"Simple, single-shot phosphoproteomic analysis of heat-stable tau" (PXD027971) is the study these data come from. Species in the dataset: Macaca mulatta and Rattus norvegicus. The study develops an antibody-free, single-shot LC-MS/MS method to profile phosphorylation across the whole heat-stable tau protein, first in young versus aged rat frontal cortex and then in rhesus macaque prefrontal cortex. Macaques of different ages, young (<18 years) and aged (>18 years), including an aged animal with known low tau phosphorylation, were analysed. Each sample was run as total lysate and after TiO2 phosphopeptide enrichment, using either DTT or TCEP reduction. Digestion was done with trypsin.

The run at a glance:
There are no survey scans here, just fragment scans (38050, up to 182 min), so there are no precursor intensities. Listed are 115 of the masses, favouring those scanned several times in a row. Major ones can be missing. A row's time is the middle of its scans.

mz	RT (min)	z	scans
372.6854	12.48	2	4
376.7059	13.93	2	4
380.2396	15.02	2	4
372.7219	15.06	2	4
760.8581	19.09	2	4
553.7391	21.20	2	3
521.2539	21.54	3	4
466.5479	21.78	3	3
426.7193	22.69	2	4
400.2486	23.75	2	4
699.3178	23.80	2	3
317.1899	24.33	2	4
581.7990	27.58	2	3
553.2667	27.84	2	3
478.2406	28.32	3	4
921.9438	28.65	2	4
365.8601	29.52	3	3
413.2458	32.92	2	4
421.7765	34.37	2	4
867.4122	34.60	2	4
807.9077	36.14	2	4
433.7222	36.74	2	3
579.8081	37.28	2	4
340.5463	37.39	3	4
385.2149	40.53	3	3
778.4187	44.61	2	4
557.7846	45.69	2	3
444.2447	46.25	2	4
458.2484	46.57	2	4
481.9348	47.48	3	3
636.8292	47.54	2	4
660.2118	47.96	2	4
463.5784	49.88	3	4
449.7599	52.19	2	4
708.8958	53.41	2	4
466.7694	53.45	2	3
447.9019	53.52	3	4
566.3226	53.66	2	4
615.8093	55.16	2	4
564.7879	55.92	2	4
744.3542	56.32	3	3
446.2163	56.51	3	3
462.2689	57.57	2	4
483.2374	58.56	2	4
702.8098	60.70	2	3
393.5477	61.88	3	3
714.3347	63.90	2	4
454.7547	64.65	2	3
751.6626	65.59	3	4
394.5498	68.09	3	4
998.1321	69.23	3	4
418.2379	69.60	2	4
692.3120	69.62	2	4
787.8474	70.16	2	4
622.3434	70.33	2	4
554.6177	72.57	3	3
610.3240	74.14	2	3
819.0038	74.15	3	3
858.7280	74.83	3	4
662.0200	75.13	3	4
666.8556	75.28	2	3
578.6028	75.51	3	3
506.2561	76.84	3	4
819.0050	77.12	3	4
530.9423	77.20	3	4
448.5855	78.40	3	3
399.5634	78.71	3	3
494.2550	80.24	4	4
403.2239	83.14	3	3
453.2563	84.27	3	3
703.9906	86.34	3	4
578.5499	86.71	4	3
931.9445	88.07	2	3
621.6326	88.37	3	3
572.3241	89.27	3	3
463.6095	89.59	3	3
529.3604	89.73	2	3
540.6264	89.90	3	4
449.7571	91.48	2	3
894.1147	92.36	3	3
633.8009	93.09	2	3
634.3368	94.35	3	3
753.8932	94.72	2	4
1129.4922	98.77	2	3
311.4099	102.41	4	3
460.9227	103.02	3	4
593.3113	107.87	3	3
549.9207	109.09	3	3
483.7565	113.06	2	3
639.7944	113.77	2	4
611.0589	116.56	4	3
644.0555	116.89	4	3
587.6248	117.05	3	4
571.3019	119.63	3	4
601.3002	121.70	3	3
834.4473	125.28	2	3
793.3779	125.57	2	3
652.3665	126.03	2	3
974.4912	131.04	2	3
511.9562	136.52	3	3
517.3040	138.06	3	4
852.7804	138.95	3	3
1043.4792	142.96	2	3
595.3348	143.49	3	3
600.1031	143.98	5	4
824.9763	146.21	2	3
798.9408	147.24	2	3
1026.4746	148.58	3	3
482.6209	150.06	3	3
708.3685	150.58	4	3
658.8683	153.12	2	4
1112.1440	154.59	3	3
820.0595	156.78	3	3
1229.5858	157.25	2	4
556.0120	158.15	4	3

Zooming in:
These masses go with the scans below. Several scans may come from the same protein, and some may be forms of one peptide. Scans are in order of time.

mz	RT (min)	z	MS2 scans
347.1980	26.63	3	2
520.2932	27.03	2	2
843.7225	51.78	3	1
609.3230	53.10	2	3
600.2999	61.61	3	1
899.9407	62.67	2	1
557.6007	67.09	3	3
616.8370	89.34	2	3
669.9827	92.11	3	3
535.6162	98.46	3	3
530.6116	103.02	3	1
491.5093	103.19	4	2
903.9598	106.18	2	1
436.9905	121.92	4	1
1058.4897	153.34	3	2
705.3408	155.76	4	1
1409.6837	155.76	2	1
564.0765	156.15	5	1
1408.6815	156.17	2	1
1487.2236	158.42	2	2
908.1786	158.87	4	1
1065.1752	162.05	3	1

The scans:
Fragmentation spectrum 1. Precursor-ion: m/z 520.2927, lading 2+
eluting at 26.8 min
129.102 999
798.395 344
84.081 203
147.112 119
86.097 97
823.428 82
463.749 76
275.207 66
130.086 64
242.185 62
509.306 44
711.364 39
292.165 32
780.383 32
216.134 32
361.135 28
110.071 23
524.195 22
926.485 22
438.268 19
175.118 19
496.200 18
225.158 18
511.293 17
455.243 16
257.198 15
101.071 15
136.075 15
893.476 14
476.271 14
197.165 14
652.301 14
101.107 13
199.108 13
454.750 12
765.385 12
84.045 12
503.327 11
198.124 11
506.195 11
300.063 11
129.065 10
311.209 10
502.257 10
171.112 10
Rank 1: LKSSDAYKK (99%)
Interpreted peaks: 84.081 is imm(K-NH3); 86.097 is imm(L/I); 101.107 is imm(K); 129.102 is y1-H2O; 130.086 is y1-NH3; 136.075 is imm(Y); 147.112 is y1; 198.124 is int. KS-H2O; 216.134 is int. KS; 225.158 is b2-NH3; 242.185 is b2; 257.198 is y2-H2O; 275.207 is y2; 292.165 is int. YK; 311.209 is b3-H2O; 361.135 is int. SSDA; 438.268 is y3; 463.749 is y8(2+); 509.306 is y4; 711.364 is y6; 780.383 is y7-H2O; 798.395 is y7; 893.476 is b8; 926.485 is y8

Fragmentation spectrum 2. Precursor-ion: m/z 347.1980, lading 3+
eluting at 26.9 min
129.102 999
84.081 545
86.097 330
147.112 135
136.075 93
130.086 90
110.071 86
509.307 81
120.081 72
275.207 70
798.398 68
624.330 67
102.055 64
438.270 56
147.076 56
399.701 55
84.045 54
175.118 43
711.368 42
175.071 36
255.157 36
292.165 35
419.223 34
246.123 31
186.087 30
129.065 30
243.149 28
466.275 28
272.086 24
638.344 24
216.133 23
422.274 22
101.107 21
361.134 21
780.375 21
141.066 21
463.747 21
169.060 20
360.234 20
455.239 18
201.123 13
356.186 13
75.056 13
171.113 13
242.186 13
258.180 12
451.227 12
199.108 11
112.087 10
The same neutral mass as scan 1, at another charge and at about the same time. The peaks in common include that scan's b2, y1, y2, y3, y4, y6, y7 and y8(2+).
Rank 1: LKSSDAYKK (99%)
Interpreted peaks: 84.081 is imm(K-NH3); 86.097 is imm(L/I); 101.107 is imm(K); 129.102 is y1-H2O; 130.086 is y1-NH3; 136.075 is imm(Y); 147.112 is y1; 242.186 is b2; 255.157 is y4(2+); 258.180 is y2-NH3; 275.207 is y2; 356.186 is y6(2+); 361.134 is int. SSDA; 399.701 is y7(2+); 438.270 is y3; 455.239 is y8-NH3(2+); 463.747 is y8(2+); 509.307 is y4; 624.330 is y5; 711.368 is y6; 798.398 is y7

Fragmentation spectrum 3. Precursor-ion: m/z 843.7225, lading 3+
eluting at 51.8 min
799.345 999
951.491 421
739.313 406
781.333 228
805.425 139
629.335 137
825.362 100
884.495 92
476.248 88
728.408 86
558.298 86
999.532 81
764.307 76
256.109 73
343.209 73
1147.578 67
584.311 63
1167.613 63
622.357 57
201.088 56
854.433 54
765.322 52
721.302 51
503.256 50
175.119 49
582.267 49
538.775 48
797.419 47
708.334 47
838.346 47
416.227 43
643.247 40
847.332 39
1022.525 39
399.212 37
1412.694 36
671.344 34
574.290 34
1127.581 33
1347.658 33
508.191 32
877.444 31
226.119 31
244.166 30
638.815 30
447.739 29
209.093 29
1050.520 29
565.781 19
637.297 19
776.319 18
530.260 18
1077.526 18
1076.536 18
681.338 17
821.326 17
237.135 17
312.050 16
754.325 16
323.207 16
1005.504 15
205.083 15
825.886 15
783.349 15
Rank 1: S(ph)SDAYKKAWGNNQDGVVASQPAR (70%) or SSDAY(ph)KKAWGNNQDGVVASQPAR (10%) or SS(ph)DAYKKAWGNNQDGVVASQPAR (5%)
These differ only in where the modification sits.
Interpreted peaks (best match): 175.119 is y1; 343.209 is y3; 558.298 is y5; 629.335 is y6; 728.408 is y7; 884.495 is y9; 999.532 is y10; 1127.581 is y11; 1412.694 is y14

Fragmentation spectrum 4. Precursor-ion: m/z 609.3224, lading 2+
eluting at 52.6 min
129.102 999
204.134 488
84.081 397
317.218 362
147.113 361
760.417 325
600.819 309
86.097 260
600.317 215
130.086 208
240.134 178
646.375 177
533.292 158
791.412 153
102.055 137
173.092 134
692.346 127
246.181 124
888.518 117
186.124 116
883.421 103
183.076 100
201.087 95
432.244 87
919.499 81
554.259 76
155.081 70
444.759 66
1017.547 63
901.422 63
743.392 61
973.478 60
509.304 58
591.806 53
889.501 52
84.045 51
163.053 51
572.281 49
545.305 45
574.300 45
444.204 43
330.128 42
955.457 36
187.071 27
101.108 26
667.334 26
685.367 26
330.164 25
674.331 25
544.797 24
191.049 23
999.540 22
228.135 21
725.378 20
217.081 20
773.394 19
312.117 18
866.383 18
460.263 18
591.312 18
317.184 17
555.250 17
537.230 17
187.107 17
Rank 1: EAEKNLTDLGK (99%)
Interpreted peaks: 84.045 is imm(E-H2O); 84.081 is imm(K-NH3); 86.097 is imm(L/I); 101.108 is imm(K); 102.055 is a1; 129.102 is y1-H2O; 130.086 is y1-NH3; 147.113 is y1; 173.092 is a2; 183.076 is b2-H2O; 186.124 is y2-H2O; 187.107 is y2-NH3; 201.087 is b2; 204.134 is y2; 217.081 is int. TD; 228.135 is int. NL; 312.117 is b3-H2O; 317.218 is y3; 330.128 is b3; 330.164 is int. LTD; 432.244 is y4; 444.204 is int. NLTD; 444.759 is y8(2+); 533.292 is y5; 544.797 is y10(2+); 554.259 is b5-H2O; 600.317 is parent-H2O(2+); 600.819 is parent-H2O(2+) 13C; 646.375 is y6; 667.334 is b6-H2O; 743.392 is y7-NH3; 760.417 is y7; 883.421 is b8-H2O; 888.518 is y8; 901.422 is b8; 999.540 is y9-H2O; 1017.547 is y9

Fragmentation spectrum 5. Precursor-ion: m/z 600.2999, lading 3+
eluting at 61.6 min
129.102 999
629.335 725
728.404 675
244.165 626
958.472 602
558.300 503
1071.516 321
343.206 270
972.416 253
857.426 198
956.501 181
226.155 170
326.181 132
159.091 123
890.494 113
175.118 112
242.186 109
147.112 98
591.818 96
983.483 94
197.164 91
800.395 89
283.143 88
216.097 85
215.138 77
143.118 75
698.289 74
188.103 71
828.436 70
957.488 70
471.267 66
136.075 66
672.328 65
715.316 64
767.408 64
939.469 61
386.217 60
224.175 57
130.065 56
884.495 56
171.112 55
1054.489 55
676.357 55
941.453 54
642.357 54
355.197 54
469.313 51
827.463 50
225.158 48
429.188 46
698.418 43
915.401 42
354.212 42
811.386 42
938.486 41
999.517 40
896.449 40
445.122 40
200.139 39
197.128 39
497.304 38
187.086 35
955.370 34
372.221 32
Rank 1: KAWGNN(deam)QDGVVASQPAR (40%) or KAWGN(deam)NQDGVVASQPAR (40%) or KAWGNNQ(deam)DGVVASQPAR (15%)
These differ only in where the modification sits.
Interpreted peaks (best match): 159.091 is imm(W); 175.118 is y1; 200.139 is b2; 326.181 is y3-NH3; 343.206 is y3; 386.217 is b3; 429.188 is int. AWGN; 471.267 is y4; 558.300 is y5; 629.335 is y6; 728.404 is y7; 827.463 is y8; 884.495 is y9; 915.401 is b8; 972.416 is b9; 999.517 is y10

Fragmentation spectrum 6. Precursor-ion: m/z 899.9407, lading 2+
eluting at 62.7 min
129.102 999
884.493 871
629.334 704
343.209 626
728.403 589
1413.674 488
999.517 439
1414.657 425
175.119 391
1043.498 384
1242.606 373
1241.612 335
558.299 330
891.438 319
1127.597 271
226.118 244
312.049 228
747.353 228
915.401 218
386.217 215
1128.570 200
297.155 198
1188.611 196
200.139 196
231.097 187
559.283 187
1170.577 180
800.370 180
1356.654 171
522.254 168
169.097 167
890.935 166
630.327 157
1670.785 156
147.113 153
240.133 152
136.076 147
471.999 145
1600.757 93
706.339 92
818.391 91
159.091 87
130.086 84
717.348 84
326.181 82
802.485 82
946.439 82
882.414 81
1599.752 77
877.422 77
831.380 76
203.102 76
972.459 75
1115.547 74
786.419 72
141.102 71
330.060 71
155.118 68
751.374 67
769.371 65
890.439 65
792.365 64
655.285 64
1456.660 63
Rank 1: KAWGN(deam)NQDGVVASQPAR (40%) or KAWGNN(deam)QDGVVASQPAR (40%) or KAWGNNQ(deam)DGVVASQPAR (15%)
These differ only in where the modification sits.
Interpreted peaks (best match): 141.102 is int. PA-CO; 159.091 is imm(W); 169.097 is int. PA; 175.119 is y1; 200.139 is b2; 226.118 is int. QP; 297.155 is int. QPA; 326.181 is y3-NH3; 343.209 is y3; 386.217 is b3; 558.299 is y5; 629.334 is y6; 655.285 is b6-NH3; 728.403 is y7; 800.370 is b7; 884.493 is y9; 890.935 is parent-H2O(2+); 891.438 is parent-NH3(2+); 915.401 is b8; 999.517 is y10; 1127.597 is y11; 1356.654 is y13; 1413.674 is y14; 1456.660 is b14; 1599.752 is y15; 1600.757 is y15 13C; 1670.785 is y16

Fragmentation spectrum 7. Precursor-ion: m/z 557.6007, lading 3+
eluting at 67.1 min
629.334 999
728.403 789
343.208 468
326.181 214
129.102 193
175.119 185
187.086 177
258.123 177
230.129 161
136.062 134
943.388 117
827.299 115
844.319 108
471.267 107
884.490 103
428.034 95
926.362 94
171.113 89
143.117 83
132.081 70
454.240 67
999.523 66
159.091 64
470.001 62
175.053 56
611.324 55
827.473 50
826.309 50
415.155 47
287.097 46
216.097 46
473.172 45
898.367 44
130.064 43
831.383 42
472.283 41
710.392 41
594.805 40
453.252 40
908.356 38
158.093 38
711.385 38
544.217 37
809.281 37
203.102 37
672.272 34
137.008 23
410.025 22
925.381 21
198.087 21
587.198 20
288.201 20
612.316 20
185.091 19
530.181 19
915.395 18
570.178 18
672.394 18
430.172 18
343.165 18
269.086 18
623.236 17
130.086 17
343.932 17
Rank 1: AWGN(deam)NQDGVVASQPAR (85%) or AWGNN(deam)QDGVVASQPAR (10%)
These differ only in where the modification sits.
Interpreted peaks (best match): 143.117 is int. VA-CO; 158.093 is y1-NH3; 159.091 is imm(W); 171.113 is int. VA; 175.119 is y1; 198.087 is int. SQ-H2O; 216.097 is int. SQ; 230.129 is a2; 258.123 is b2; 287.097 is int. GN(deam)N; 326.181 is y3-NH3; 343.208 is y3; 415.155 is int. GN(deam)NQ; 430.172 is b4; 454.240 is y4-NH3; 471.267 is y4; 544.217 is b5; 611.324 is y6-H2O; 629.334 is y6; 672.272 is b6; 710.392 is y7-H2O; 728.403 is y7; 826.309 is b8-H2O; 827.299 is b8-NH3; 827.473 is y8; 844.319 is b8; 884.490 is y9; 915.395 is a9; 925.381 is b9-H2O; 926.362 is b9-NH3; 943.388 is b9; 999.523 is y10

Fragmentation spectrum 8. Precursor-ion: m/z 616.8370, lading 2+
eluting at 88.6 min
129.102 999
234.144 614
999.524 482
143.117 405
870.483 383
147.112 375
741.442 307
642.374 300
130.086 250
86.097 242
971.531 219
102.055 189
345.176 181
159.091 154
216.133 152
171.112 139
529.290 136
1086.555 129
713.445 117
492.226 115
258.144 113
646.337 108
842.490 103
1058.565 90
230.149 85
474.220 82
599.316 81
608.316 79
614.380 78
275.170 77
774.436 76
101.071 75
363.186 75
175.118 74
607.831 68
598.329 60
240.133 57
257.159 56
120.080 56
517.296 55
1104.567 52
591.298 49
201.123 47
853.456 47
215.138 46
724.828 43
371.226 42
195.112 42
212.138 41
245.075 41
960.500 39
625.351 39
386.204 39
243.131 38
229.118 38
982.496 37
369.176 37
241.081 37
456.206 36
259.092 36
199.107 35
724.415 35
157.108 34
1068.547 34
Rank 1: RMLQLVEESK (99%)
Interpreted peaks: 86.097 is imm(L/I); 101.071 is imm(Q); 102.055 is imm(E); 129.102 is y1-H2O; 130.086 is y1-NH3; 147.112 is y1; 201.123 is int. VE-CO; 216.133 is y2-H2O; 229.118 is int. VE; 234.144 is y2; 241.081 is int. EE-H2O; 259.092 is int. EE; 345.176 is y3-H2O; 363.186 is y3; 371.226 is b6(2+); 474.220 is y4-H2O; 492.226 is y4; 529.290 is b4; 591.298 is y5; 607.831 is parent-H2O(2+); 608.316 is parent-NH3(2+); 614.380 is a5; 625.351 is b5-NH3; 642.374 is b5; 713.445 is a6; 724.415 is b6-NH3; 741.442 is b6; 842.490 is a7; 853.456 is b7-NH3; 870.483 is b7; 971.531 is a8; 982.496 is b8-NH3; 999.524 is b8; 1058.565 is a9; 1068.547 is b9-H2O; 1086.555 is b9

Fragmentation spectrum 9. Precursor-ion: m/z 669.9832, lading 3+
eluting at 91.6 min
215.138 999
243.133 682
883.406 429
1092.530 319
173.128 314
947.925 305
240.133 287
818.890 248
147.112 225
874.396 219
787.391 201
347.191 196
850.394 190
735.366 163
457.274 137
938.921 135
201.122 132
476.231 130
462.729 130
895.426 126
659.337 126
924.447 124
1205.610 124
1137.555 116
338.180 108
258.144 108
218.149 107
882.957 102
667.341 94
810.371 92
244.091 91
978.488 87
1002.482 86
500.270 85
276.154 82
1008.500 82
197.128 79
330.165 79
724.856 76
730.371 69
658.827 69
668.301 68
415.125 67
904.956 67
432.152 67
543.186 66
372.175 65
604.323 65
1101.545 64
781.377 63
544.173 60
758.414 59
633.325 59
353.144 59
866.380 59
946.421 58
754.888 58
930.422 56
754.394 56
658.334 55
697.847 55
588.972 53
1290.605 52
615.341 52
Rank 1: IEEGMDQINKDMKEAEK (99%)
Interpreted peaks: 147.112 is y1; 215.138 is a2; 243.133 is b2; 244.091 is int. DQ; 258.144 is y2-H2O; 276.154 is y2; 330.165 is y3-NH3; 347.191 is y3; 372.175 is b3; 432.152 is int. GMDQ; 476.231 is y4; 604.323 is y5; 658.334 is y11-H2O(2+); 658.827 is y11-NH3(2+); 667.341 is y11(2+); 724.856 is y12(2+); 735.366 is y6; 810.371 is y14-NH3(2+); 818.890 is y14(2+); 850.394 is y7; 874.396 is y15-H2O(2+); 883.406 is y15(2+); 938.921 is y16-H2O(2+); 947.925 is y16(2+); 978.488 is y8; 1092.530 is y9; 1205.610 is y10

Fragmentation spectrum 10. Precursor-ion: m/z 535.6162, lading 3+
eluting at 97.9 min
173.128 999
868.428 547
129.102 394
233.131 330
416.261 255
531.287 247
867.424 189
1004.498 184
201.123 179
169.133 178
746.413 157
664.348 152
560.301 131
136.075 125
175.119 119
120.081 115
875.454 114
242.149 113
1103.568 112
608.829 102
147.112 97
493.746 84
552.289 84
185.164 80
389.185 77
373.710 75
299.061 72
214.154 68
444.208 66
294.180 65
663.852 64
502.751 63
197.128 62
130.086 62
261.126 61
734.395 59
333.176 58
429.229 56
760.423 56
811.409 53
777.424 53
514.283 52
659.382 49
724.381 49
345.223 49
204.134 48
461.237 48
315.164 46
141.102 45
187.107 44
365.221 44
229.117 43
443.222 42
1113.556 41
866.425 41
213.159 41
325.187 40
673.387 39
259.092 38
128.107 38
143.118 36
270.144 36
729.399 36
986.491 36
Rank 1: M(ox)LQLVEESKDAGIR (99%)
Interpreted peaks: 175.119 is y1; 197.128 is b2-CH4SO; 233.131 is a2; 242.149 is int. AGI; 261.126 is b2; 315.164 is int. KDA; 325.187 is b3-CH4SO; 345.223 is y3; 373.710 is y7(2+); 389.185 is b3; 416.261 is y4; 429.229 is y8-H2O(2+); 493.746 is y9-H2O(2+); 502.751 is y9(2+); 514.283 is parent-CH4SO(3+); 531.287 is y5; 552.289 is y10(2+); 608.829 is y11(2+); 659.382 is y6; 663.852 is y12-H2O(2+); 664.348 is y12-NH3(2+); 729.399 is y13(2+); 746.413 is y7; 875.454 is y8; 986.491 is y9-H2O; 1004.498 is y9; 1103.568 is y10

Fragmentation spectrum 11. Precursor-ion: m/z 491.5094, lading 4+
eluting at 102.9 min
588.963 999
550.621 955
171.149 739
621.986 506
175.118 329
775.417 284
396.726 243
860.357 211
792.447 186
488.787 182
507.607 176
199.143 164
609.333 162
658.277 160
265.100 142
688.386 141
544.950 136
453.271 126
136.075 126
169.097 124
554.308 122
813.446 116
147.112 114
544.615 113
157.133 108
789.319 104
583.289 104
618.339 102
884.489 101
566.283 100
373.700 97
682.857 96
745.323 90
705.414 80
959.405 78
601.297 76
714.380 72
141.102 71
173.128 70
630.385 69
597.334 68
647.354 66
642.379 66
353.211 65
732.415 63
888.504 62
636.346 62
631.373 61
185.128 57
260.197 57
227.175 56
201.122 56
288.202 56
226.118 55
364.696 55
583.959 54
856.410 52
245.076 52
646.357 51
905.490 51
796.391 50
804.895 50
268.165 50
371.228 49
Rank 1: VVDEREQMAISGGFIRR (99%)
Interpreted peaks: 157.133 is int. AI-CO; 171.149 is a2; 173.128 is int. IS-CO; 175.118 is y1; 185.128 is int. AI; 199.143 is b2; 201.122 is int. IS; 245.076 is int. DE; 353.211 is y6(2+); 396.726 is y7(2+); 453.271 is y8(2+); 488.787 is y9(2+); 507.607 is y13(3+); 550.621 is y14(3+); 554.308 is y10(2+); 588.963 is y15(3+); 609.333 is y11-H2O(2+); 618.339 is y11(2+); 621.986 is y16(3+); 682.857 is y12(2+); 688.386 is y6-NH3; 705.414 is y6; 775.417 is y7-NH3; 792.447 is y7; 856.410 is b7; 888.504 is y8-NH3

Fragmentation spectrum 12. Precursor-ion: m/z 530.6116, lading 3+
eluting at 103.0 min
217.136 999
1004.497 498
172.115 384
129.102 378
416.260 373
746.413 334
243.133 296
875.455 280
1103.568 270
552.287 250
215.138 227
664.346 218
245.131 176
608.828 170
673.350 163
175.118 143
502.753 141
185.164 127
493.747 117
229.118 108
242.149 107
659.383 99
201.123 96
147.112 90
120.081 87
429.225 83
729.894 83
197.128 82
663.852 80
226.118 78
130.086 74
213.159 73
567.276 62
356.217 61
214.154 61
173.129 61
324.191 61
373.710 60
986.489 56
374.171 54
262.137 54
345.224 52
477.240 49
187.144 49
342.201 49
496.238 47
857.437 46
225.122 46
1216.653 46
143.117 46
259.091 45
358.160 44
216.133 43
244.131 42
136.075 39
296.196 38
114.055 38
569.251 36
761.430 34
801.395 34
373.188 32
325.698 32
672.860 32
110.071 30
Compared with scan 10, the neutral mass is about 15.01 Da lighter. The peaks in common include scan 10's y7, y7(2+), y8, y9, y9(2+), y10, y10(2+) and y11(2+). Shifted by that mass: that scan's b3 to 374.171.
Rank 1: MLQ(deam)LVEESKDAGIR (98%)
Interpreted peaks: 175.118 is y1; 185.164 is int. LV-CO; 201.123 is int. VE-CO; 213.159 is int. LV; 215.138 is int. LQ(deam)-CO; 216.133 is int. SK; 217.136 is a2; 229.118 is int. VE; 242.149 is int. AGI; 243.133 is int. LQ(deam); 244.131 is int. KD; 245.131 is b2; 259.091 is int. EE; 342.201 is int. Q(deam)LV; 345.224 is y3; 356.217 is int. LQ(deam)L; 358.160 is int. VEE; 373.710 is y7(2+); 374.171 is b3; 416.260 is y4; 429.225 is y8-H2O(2+); 493.747 is y9-H2O(2+); 502.753 is y9(2+); 552.287 is y10(2+); 608.828 is y11(2+); 659.383 is y6; 664.346 is y12-H2O(2+); 673.350 is y12(2+); 729.894 is y13(2+); 746.413 is y7; 875.455 is y8; 986.489 is y9-H2O; 1004.497 is y9; 1103.568 is y10; 1216.653 is y11

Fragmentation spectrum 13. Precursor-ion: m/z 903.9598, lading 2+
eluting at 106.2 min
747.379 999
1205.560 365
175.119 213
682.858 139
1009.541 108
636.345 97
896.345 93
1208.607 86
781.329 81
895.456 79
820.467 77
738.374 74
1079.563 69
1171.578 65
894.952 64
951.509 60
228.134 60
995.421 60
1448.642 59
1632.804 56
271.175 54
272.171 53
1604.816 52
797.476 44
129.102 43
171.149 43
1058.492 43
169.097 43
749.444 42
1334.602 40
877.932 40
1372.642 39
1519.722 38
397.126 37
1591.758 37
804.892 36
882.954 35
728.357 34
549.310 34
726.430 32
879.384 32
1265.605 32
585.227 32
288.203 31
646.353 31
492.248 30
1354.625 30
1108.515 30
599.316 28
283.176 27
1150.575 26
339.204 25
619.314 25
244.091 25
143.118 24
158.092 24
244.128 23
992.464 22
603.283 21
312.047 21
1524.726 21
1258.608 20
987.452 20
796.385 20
Relative to scan 11, the neutral mass is about 156.10 Da lighter. Shared peaks include that scan's y1. Moved by the same mass: that scan's y6 to 549.310 (y5 here), y7 to 636.345 (y6 here).
Rank 1: VVDEREQMAISGGFIR (99%)
Interpreted peaks: 158.092 is y1-NH3; 171.149 is a2; 175.119 is y1; 271.175 is y2-NH3; 288.203 is y2; 549.310 is y5; 599.316 is b5; 619.314 is y6-NH3; 636.345 is y6; 682.858 is y12(2+); 728.357 is b6; 738.374 is y13-H2O(2+); 747.379 is y13(2+); 796.385 is y14-NH3(2+); 804.892 is y14(2+); 820.467 is y8; 894.952 is parent-H2O(2+); 895.456 is parent-NH3(2+); 951.509 is y9; 987.452 is b8; 1058.492 is b9; 1079.563 is y10; 1171.578 is b10; 1208.607 is y11; 1258.608 is b11; 1372.642 is b13; 1519.722 is b14; 1591.758 is y14-NH3; 1604.816 is a15; 1632.804 is b15

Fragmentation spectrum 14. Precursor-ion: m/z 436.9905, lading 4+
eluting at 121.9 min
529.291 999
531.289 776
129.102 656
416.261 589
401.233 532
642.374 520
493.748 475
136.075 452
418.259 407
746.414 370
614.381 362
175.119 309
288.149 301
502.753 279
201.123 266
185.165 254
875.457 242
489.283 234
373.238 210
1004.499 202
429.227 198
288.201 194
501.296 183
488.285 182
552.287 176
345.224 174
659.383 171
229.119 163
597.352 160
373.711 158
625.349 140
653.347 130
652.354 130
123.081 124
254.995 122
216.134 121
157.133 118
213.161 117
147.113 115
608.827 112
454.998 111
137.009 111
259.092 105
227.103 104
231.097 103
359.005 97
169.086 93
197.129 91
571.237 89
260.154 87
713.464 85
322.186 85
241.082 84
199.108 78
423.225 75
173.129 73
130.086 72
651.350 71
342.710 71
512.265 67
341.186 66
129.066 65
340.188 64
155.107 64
Compared with scan 8, the neutral mass is about 512.27 Da heavier. The peaks in common include scan 8's b4 and b5. Moved by the same mass: scan 8's y1 to 659.383 (y6 here), y2 to 746.414 (y7 here), y3 to 875.457 (y8 here), y4 to 1004.499 (y9 here).
Rank 1: RMLQLVEESKDAGIR (99%)
Interpreted peaks: 129.066 is int. AG; 175.119 is y1; 185.165 is int. LV-CO; 201.123 is int. VE-CO; 213.161 is int. LV; 216.134 is int. SK; 229.119 is int. VE; 231.097 is int. EE-CO; 241.082 is int. EE-H2O; 259.092 is int. EE; 260.154 is a2; 288.149 is b2; 288.201 is y2; 345.224 is y3; 373.238 is a3; 373.711 is y7(2+); 401.233 is b3; 416.261 is y4; 429.227 is y8-H2O(2+); 493.748 is y9-H2O(2+); 501.296 is a4; 502.753 is y9(2+); 512.265 is b4-NH3; 529.291 is b4; 531.289 is y5; 552.287 is y10(2+); 608.827 is y11(2+); 614.381 is a5; 625.349 is b5-NH3; 642.374 is b5; 659.383 is y6; 746.414 is y7; 875.457 is y8; 1004.499 is y9

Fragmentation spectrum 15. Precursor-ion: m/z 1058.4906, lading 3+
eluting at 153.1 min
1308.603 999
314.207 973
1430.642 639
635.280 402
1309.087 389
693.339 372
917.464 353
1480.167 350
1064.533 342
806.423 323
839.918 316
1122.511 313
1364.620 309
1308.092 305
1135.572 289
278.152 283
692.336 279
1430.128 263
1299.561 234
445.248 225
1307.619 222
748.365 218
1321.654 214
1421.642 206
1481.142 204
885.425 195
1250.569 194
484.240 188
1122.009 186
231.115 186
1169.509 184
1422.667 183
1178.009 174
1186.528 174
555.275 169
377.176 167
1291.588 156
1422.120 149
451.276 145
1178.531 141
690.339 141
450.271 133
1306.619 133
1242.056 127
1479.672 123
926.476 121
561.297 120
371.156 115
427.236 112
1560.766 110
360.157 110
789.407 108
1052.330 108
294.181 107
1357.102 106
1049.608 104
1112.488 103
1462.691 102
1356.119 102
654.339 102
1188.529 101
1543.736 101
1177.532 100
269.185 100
Rank 1: TLVMLDEQGEQLDRVEEGMNHINQDMK selected as M+1 (55%) or TLVMLDEQGEQLDRVEEGMN(deam)HINQDMK (30%) or none of these (15%)
The extra dalton could be deamidation or an isotope peak.
Interpreted peaks (best match): 278.152 is y2; 314.207 is b3; 360.157 is int. MLD; 427.236 is b4-H2O; 445.248 is b4; 635.280 is y5; 748.365 is y6; 885.425 is y7; 1112.488 is y9-H2O; 1122.009 is y19(2+); 1122.511 is y19(2+) 13C; 1169.509 is y10-H2O; 1177.532 is y20-NH3(2+); 1242.056 is y21-NH3(2+); 1250.569 is y21(2+); 1299.561 is y11-NH3; 1308.092 is y22(2+); 1308.603 is y22(2+) 13C; 1356.119 is y23-NH3(2+); 1364.620 is y23(2+); 1421.642 is y24-NH3(2+); 1430.128 is y24(2+); 1430.642 is y24(2+) 13C; 1479.672 is y25(2+); 1480.167 is y25(2+) 13C

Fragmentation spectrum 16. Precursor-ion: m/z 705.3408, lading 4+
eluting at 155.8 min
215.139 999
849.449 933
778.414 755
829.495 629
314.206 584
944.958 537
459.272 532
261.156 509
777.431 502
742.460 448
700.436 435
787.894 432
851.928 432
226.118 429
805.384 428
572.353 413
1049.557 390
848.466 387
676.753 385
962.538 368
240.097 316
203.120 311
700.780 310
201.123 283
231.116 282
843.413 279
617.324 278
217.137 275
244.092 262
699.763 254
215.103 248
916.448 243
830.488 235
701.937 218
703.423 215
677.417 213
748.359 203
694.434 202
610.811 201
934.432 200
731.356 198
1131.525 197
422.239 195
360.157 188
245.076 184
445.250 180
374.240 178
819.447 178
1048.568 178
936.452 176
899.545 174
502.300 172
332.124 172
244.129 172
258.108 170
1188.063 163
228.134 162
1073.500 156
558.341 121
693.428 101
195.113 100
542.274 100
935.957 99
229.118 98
Rank 1: TLVMLDEQGEQLERIEEGMDQINK (90%)
Interpreted peaks: 215.139 is b2; 244.129 is y2-NH3; 261.156 is y2; 314.206 is b3; 360.157 is int. MLD; 374.240 is y3; 445.250 is b4; 502.300 is y4; 558.341 is b5; 617.324 is y5; 731.356 is y12(2+); 748.359 is y6; 787.894 is y13(2+); 805.384 is y7; 843.413 is y14-NH3(2+); 851.928 is y14(2+); 916.448 is y15(2+); 934.432 is y8; 935.957 is y16-H2O(2+); 936.452 is y16-NH3(2+); 944.958 is y16(2+); 1073.500 is y18(2+)
Looks chimeric with: VTNDARENEMDENLEQVSGIIGNLR, charge 4, m/z 704.84; its peaks: 201.123 is b2; 459.272 is y4; 572.353 is y5; 742.460 is y7; 829.495 is y8

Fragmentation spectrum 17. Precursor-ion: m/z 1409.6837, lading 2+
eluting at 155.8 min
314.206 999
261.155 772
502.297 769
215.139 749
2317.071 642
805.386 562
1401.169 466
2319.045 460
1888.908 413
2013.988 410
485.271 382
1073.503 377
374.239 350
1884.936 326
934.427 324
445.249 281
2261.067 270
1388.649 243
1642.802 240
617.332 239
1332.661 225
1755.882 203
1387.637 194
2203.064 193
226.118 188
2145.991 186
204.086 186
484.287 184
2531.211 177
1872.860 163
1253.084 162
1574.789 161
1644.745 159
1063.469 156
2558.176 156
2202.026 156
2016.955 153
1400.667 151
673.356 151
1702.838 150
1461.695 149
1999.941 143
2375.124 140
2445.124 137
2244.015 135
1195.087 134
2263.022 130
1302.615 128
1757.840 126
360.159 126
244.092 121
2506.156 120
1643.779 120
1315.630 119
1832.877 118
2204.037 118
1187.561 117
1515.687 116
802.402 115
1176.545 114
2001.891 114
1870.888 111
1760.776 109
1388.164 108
The same neutral mass as scan 16, in a different charge state and at about the same time. Recurring here: that scan's b4, y2, y3, y4, y5, y7, y8 and y18(2+).
Rank 1: TLVMLDEQGEQLERIEEGMDQINK (99%)
Interpreted peaks: 215.139 is b2; 244.092 is int. DQ; 261.155 is y2; 314.206 is b3; 360.159 is int. MLD; 374.239 is y3; 445.249 is b4; 484.287 is y4-H2O; 485.271 is y4-NH3; 502.297 is y4; 617.332 is y5; 673.356 is b6; 802.402 is b7; 805.386 is y7; 934.427 is y8; 1063.469 is y9; 1073.503 is y18(2+); 1176.545 is y10; 1187.561 is y20(2+); 1253.084 is y21(2+); 1302.615 is y22(2+); 1315.630 is y11-NH3; 1332.661 is y11; 1400.667 is parent-H2O(2+); 1401.169 is parent-NH3(2+); 1461.695 is y12; 1574.789 is y13; 1642.802 is b14; 1702.838 is y14; 1755.882 is b15; 1870.888 is y16-H2O; 1884.936 is b16; 1888.908 is y16; 1999.941 is y17-NH3; 2013.988 is b17; 2016.955 is y17; 2145.991 is y18; 2202.026 is b19; 2244.015 is y19-NH3; 2317.071 is b20; 2445.124 is b21; 2558.176 is b22

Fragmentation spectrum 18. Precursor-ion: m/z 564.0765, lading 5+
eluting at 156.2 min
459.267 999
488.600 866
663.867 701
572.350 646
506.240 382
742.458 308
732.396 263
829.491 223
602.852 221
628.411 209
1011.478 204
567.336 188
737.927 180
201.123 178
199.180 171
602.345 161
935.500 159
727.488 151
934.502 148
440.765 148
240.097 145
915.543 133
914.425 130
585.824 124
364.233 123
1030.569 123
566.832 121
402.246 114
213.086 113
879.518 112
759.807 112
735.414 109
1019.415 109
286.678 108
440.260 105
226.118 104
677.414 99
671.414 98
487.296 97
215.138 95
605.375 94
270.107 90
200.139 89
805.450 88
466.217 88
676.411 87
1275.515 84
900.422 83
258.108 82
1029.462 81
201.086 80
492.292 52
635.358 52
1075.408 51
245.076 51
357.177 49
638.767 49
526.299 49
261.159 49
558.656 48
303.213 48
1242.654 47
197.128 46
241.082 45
Rank 1: VTNDARENEMDENLEQVSGIIGNLR (90%)
Interpreted peaks: 201.123 is b2; 286.678 is y5(2+); 357.177 is int. ENL; 402.246 is y3; 459.267 is y4; 572.350 is y5; 742.458 is y7; 759.807 is b13(2+); 829.491 is y8; 900.422 is b8; 1029.462 is b9; 1275.515 is b11
Looks chimeric with: LVHAALAEELAGPVHALAIQAR, charge 4, m/z 563.32; its peaks: 487.296 is y4; 492.292 is b5; 605.375 is b6; 676.411 is b7; 805.450 is b8; 879.518 is y8; 934.502 is b9

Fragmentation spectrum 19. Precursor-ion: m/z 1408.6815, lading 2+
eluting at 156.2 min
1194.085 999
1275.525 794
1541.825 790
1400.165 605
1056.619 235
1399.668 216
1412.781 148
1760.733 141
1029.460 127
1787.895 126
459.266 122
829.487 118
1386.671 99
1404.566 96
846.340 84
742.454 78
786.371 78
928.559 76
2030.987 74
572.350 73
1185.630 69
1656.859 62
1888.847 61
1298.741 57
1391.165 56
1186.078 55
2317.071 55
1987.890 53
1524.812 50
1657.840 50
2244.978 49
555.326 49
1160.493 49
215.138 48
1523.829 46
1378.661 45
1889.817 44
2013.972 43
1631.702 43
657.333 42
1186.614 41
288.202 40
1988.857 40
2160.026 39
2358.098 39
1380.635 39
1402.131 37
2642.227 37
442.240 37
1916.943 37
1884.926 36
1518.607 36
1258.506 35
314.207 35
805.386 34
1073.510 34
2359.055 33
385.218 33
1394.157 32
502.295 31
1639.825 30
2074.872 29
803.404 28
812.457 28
Same neutral mass as scan 18, at another charge and at about the same time. Recurring here: that scan's b9, b11, y4, y5, y7 and y8.
Rank 1: VTNDARENEMDENLEQVSGIIGNLR (99%)
Interpreted peaks: 288.202 is y2; 385.218 is y3-NH3; 442.240 is y4-NH3; 459.266 is y4; 555.326 is y5-NH3; 572.350 is y5; 657.333 is b6; 742.454 is y7; 786.371 is b7; 812.457 is y8-NH3; 829.487 is y8; 928.559 is y9; 1029.460 is b9; 1056.619 is y10; 1160.493 is b10; 1194.085 is y21(2+); 1258.506 is b11-NH3; 1275.525 is b11; 1298.741 is y12; 1399.668 is parent-H2O(2+); 1400.165 is parent-NH3(2+); 1404.566 is b12; 1412.781 is y13; 1518.607 is b13; 1523.829 is y14-H2O; 1524.812 is y14-NH3; 1541.825 is y14; 1631.702 is b14; 1639.825 is y15-NH3; 1656.859 is y15; 1760.733 is b15; 1787.895 is y16; 1916.943 is y17; 1987.890 is b17; 2013.972 is y18-NH3; 2030.987 is y18; 2074.872 is b18; 2160.026 is y19; 2244.978 is b20; 2358.098 is b21; 2642.227 is b24

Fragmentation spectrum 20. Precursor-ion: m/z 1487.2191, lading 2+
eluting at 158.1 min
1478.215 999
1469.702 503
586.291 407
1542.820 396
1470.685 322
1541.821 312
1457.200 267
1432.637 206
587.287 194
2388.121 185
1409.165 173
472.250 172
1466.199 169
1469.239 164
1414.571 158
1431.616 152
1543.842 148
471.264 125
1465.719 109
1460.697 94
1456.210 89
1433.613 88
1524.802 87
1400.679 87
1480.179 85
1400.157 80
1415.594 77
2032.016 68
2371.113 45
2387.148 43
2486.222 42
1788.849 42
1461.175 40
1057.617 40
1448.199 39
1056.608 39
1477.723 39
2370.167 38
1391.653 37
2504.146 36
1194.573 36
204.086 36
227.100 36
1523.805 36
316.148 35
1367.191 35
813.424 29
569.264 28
Rank 1: RVTNDARENEMDEN(deam)LEQVSGIIGNLR (45%) or RVTNDAREN(deam)EMDENLEQVSGIIGNLR (30%) or none of these (25%)
These differ only in where the modification sits.
Interpreted peaks (best match): 471.264 is b4; 569.264 is b5-NH3; 586.291 is b5; 813.424 is b7; 1056.608 is y10; 1057.617 is y10 13C; 1194.573 is y21(2+); 1391.653 is b25-NH3(2+); 1400.157 is b25(2+); 1409.165 is y25(2+); 1414.571 is b12-NH3; 1431.616 is b12; 1478.215 is parent-H2O(2+); 1524.802 is y14-H2O; 1542.820 is y14; 1788.849 is y16; 2371.113 is y21-NH3; 2388.121 is y21

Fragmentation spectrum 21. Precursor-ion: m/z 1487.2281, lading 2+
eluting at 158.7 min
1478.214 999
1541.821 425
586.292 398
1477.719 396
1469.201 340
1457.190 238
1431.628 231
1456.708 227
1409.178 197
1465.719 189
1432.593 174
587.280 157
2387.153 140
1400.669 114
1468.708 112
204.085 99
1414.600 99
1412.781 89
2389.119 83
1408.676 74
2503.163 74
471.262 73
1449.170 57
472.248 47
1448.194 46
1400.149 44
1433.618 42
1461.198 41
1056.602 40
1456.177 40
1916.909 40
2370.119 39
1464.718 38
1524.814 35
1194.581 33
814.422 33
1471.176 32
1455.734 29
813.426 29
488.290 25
Rank 1: RVTNDARENEMDENLEQVSGIIGNLR selected as M+1 (85%) or none of these (15%)
Interpreted peaks: 471.262 is b4; 586.292 is b5; 813.426 is b7; 814.422 is b7 13C; 1056.602 is y10; 1400.149 is y25-NH3(2+); 1408.676 is y25(2+); 1409.178 is y25(2+) 13C; 1412.781 is y13; 1414.600 is b12-NH3; 1431.628 is b12; 1477.719 is parent-H2O(2+); 1478.214 is parent-NH3(2+); 1524.814 is y14-NH3; 1541.821 is y14; 1916.909 is y17; 2370.119 is y21-NH3; 2387.153 is y21

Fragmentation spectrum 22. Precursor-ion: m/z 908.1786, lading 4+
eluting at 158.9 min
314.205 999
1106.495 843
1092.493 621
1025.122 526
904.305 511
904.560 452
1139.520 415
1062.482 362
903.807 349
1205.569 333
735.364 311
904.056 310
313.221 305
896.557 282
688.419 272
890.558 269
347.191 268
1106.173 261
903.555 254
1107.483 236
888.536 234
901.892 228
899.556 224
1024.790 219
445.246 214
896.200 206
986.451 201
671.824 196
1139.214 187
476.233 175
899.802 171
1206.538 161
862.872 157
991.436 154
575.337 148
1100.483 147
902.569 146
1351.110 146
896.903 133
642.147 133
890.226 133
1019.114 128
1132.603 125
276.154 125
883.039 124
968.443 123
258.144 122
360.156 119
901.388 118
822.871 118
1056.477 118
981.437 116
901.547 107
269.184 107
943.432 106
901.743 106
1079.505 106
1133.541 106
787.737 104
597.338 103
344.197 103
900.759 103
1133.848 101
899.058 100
Rank 1: TLVMLDEQGEQLDRVEEGMNHINQDMKEAEK (99%)
Interpreted peaks: 258.144 is y2-H2O; 276.154 is y2; 314.205 is b3; 344.197 is int. LVM; 347.191 is y3; 360.156 is int. MLD; 445.246 is b4; 476.233 is y4; 671.824 is y11(2+); 735.364 is y6; 822.871 is y14(2+); 900.759 is y23(3+); 943.432 is y24(3+); 986.451 is y25(3+); 1024.790 is y26(3+); 1025.122 is y26(3+) 13C; 1062.482 is y27(3+); 1079.505 is y18(2+); 1092.493 is y9; 1106.173 is y28(3+); 1205.569 is y10

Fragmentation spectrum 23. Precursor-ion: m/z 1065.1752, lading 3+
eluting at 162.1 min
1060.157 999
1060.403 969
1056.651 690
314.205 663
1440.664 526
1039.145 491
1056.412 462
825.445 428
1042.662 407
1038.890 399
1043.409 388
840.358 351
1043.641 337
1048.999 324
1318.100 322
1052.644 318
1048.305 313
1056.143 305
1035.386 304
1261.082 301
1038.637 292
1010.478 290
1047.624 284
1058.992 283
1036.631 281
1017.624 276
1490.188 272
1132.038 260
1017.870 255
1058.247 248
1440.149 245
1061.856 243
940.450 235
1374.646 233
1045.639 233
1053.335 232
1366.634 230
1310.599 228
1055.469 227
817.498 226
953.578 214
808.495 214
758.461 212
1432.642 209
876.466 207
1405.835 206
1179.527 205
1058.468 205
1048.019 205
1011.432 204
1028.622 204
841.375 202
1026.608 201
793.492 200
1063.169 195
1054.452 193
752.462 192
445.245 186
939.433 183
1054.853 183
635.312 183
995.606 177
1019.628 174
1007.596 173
Rank 1: TLVMLDEQGEQLERIEEGMDQINKDMK selected as M+1 (65%) or TLVMLDEQ(deam)GEQLERIEEGMDQINKDMK (20%) or none of these (15%)
The extra dalton could be deamidation or an isotope peak.
Interpreted peaks (best match): 314.205 is b3; 445.245 is b4; 635.312 is y5; 876.466 is y7; 1132.038 is y19(2+); 1179.527 is y10; 1318.100 is y22(2+); 1374.646 is y23(2+); 1440.149 is y24(2+)

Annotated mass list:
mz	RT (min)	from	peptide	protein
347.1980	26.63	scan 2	LKSSDAYKK	SNAP25
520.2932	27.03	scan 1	LKSSDAYKK	SNAP25
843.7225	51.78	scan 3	S(ph)SDAYKKAWGNNQDGVVASQPAR (site uncertain)	SNAP25
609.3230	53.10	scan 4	EAEKNLTDLGK	SNAP25
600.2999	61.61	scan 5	KAWGNN(deam)QDGVVASQPAR (site uncertain)	SNAP25
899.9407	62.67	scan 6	KAWGN(deam)NQDGVVASQPAR (site uncertain)	SNAP25
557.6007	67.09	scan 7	AWGN(deam)NQDGVVASQPAR (site uncertain)	SNAP25
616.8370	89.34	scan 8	RMLQLVEESK	SNAP25
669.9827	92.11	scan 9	IEEGMDQINKDMKEAEK	SNAP25
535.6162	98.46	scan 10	M(ox)LQLVEESKDAGIR	SNAP25
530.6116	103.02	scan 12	MLQ(deam)LVEESKDAGIR	SNAP25
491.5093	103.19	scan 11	VVDEREQMAISGGFIRR	SNAP25
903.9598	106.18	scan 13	VVDEREQMAISGGFIR	SNAP25
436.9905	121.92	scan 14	RMLQLVEESKDAGIR	SNAP25
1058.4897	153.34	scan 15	TLVMLDEQGEQLDRVEEGMNHINQDMK selected as M+1 (uncertain)	a variant or close relative of SNAP25
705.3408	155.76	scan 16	TLVMLDEQGEQLERIEEGMDQINK	SNAP25
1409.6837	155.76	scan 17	TLVMLDEQGEQLERIEEGMDQINK	SNAP25
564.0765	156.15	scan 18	VTNDARENEMDENLEQVSGIIGNLR	SNAP25
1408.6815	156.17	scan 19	VTNDARENEMDENLEQVSGIIGNLR	SNAP25
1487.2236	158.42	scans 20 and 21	RVTNDARENEMDENLEQVSGIIGNLR selected as M+1	SNAP25
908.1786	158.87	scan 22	TLVMLDEQGEQLDRVEEGMNHINQDMKEAEK	a variant or close relative of SNAP25
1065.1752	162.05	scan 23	TLVMLDEQGEQLERIEEGMDQINKDMK selected as M+1 (uncertain)	SNAP25

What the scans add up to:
- Scans 1, 2, 3, 4, 5, 6, 7, 8, 9, 10, 11, 12, 13, 14, 15, 16, 17, 18, 19, 21, 22 and 23: 17 peptides of Synaptosomal-associated protein 25 (SNAP25, P60877) or of its close relatives. Scan 20 may belong here too.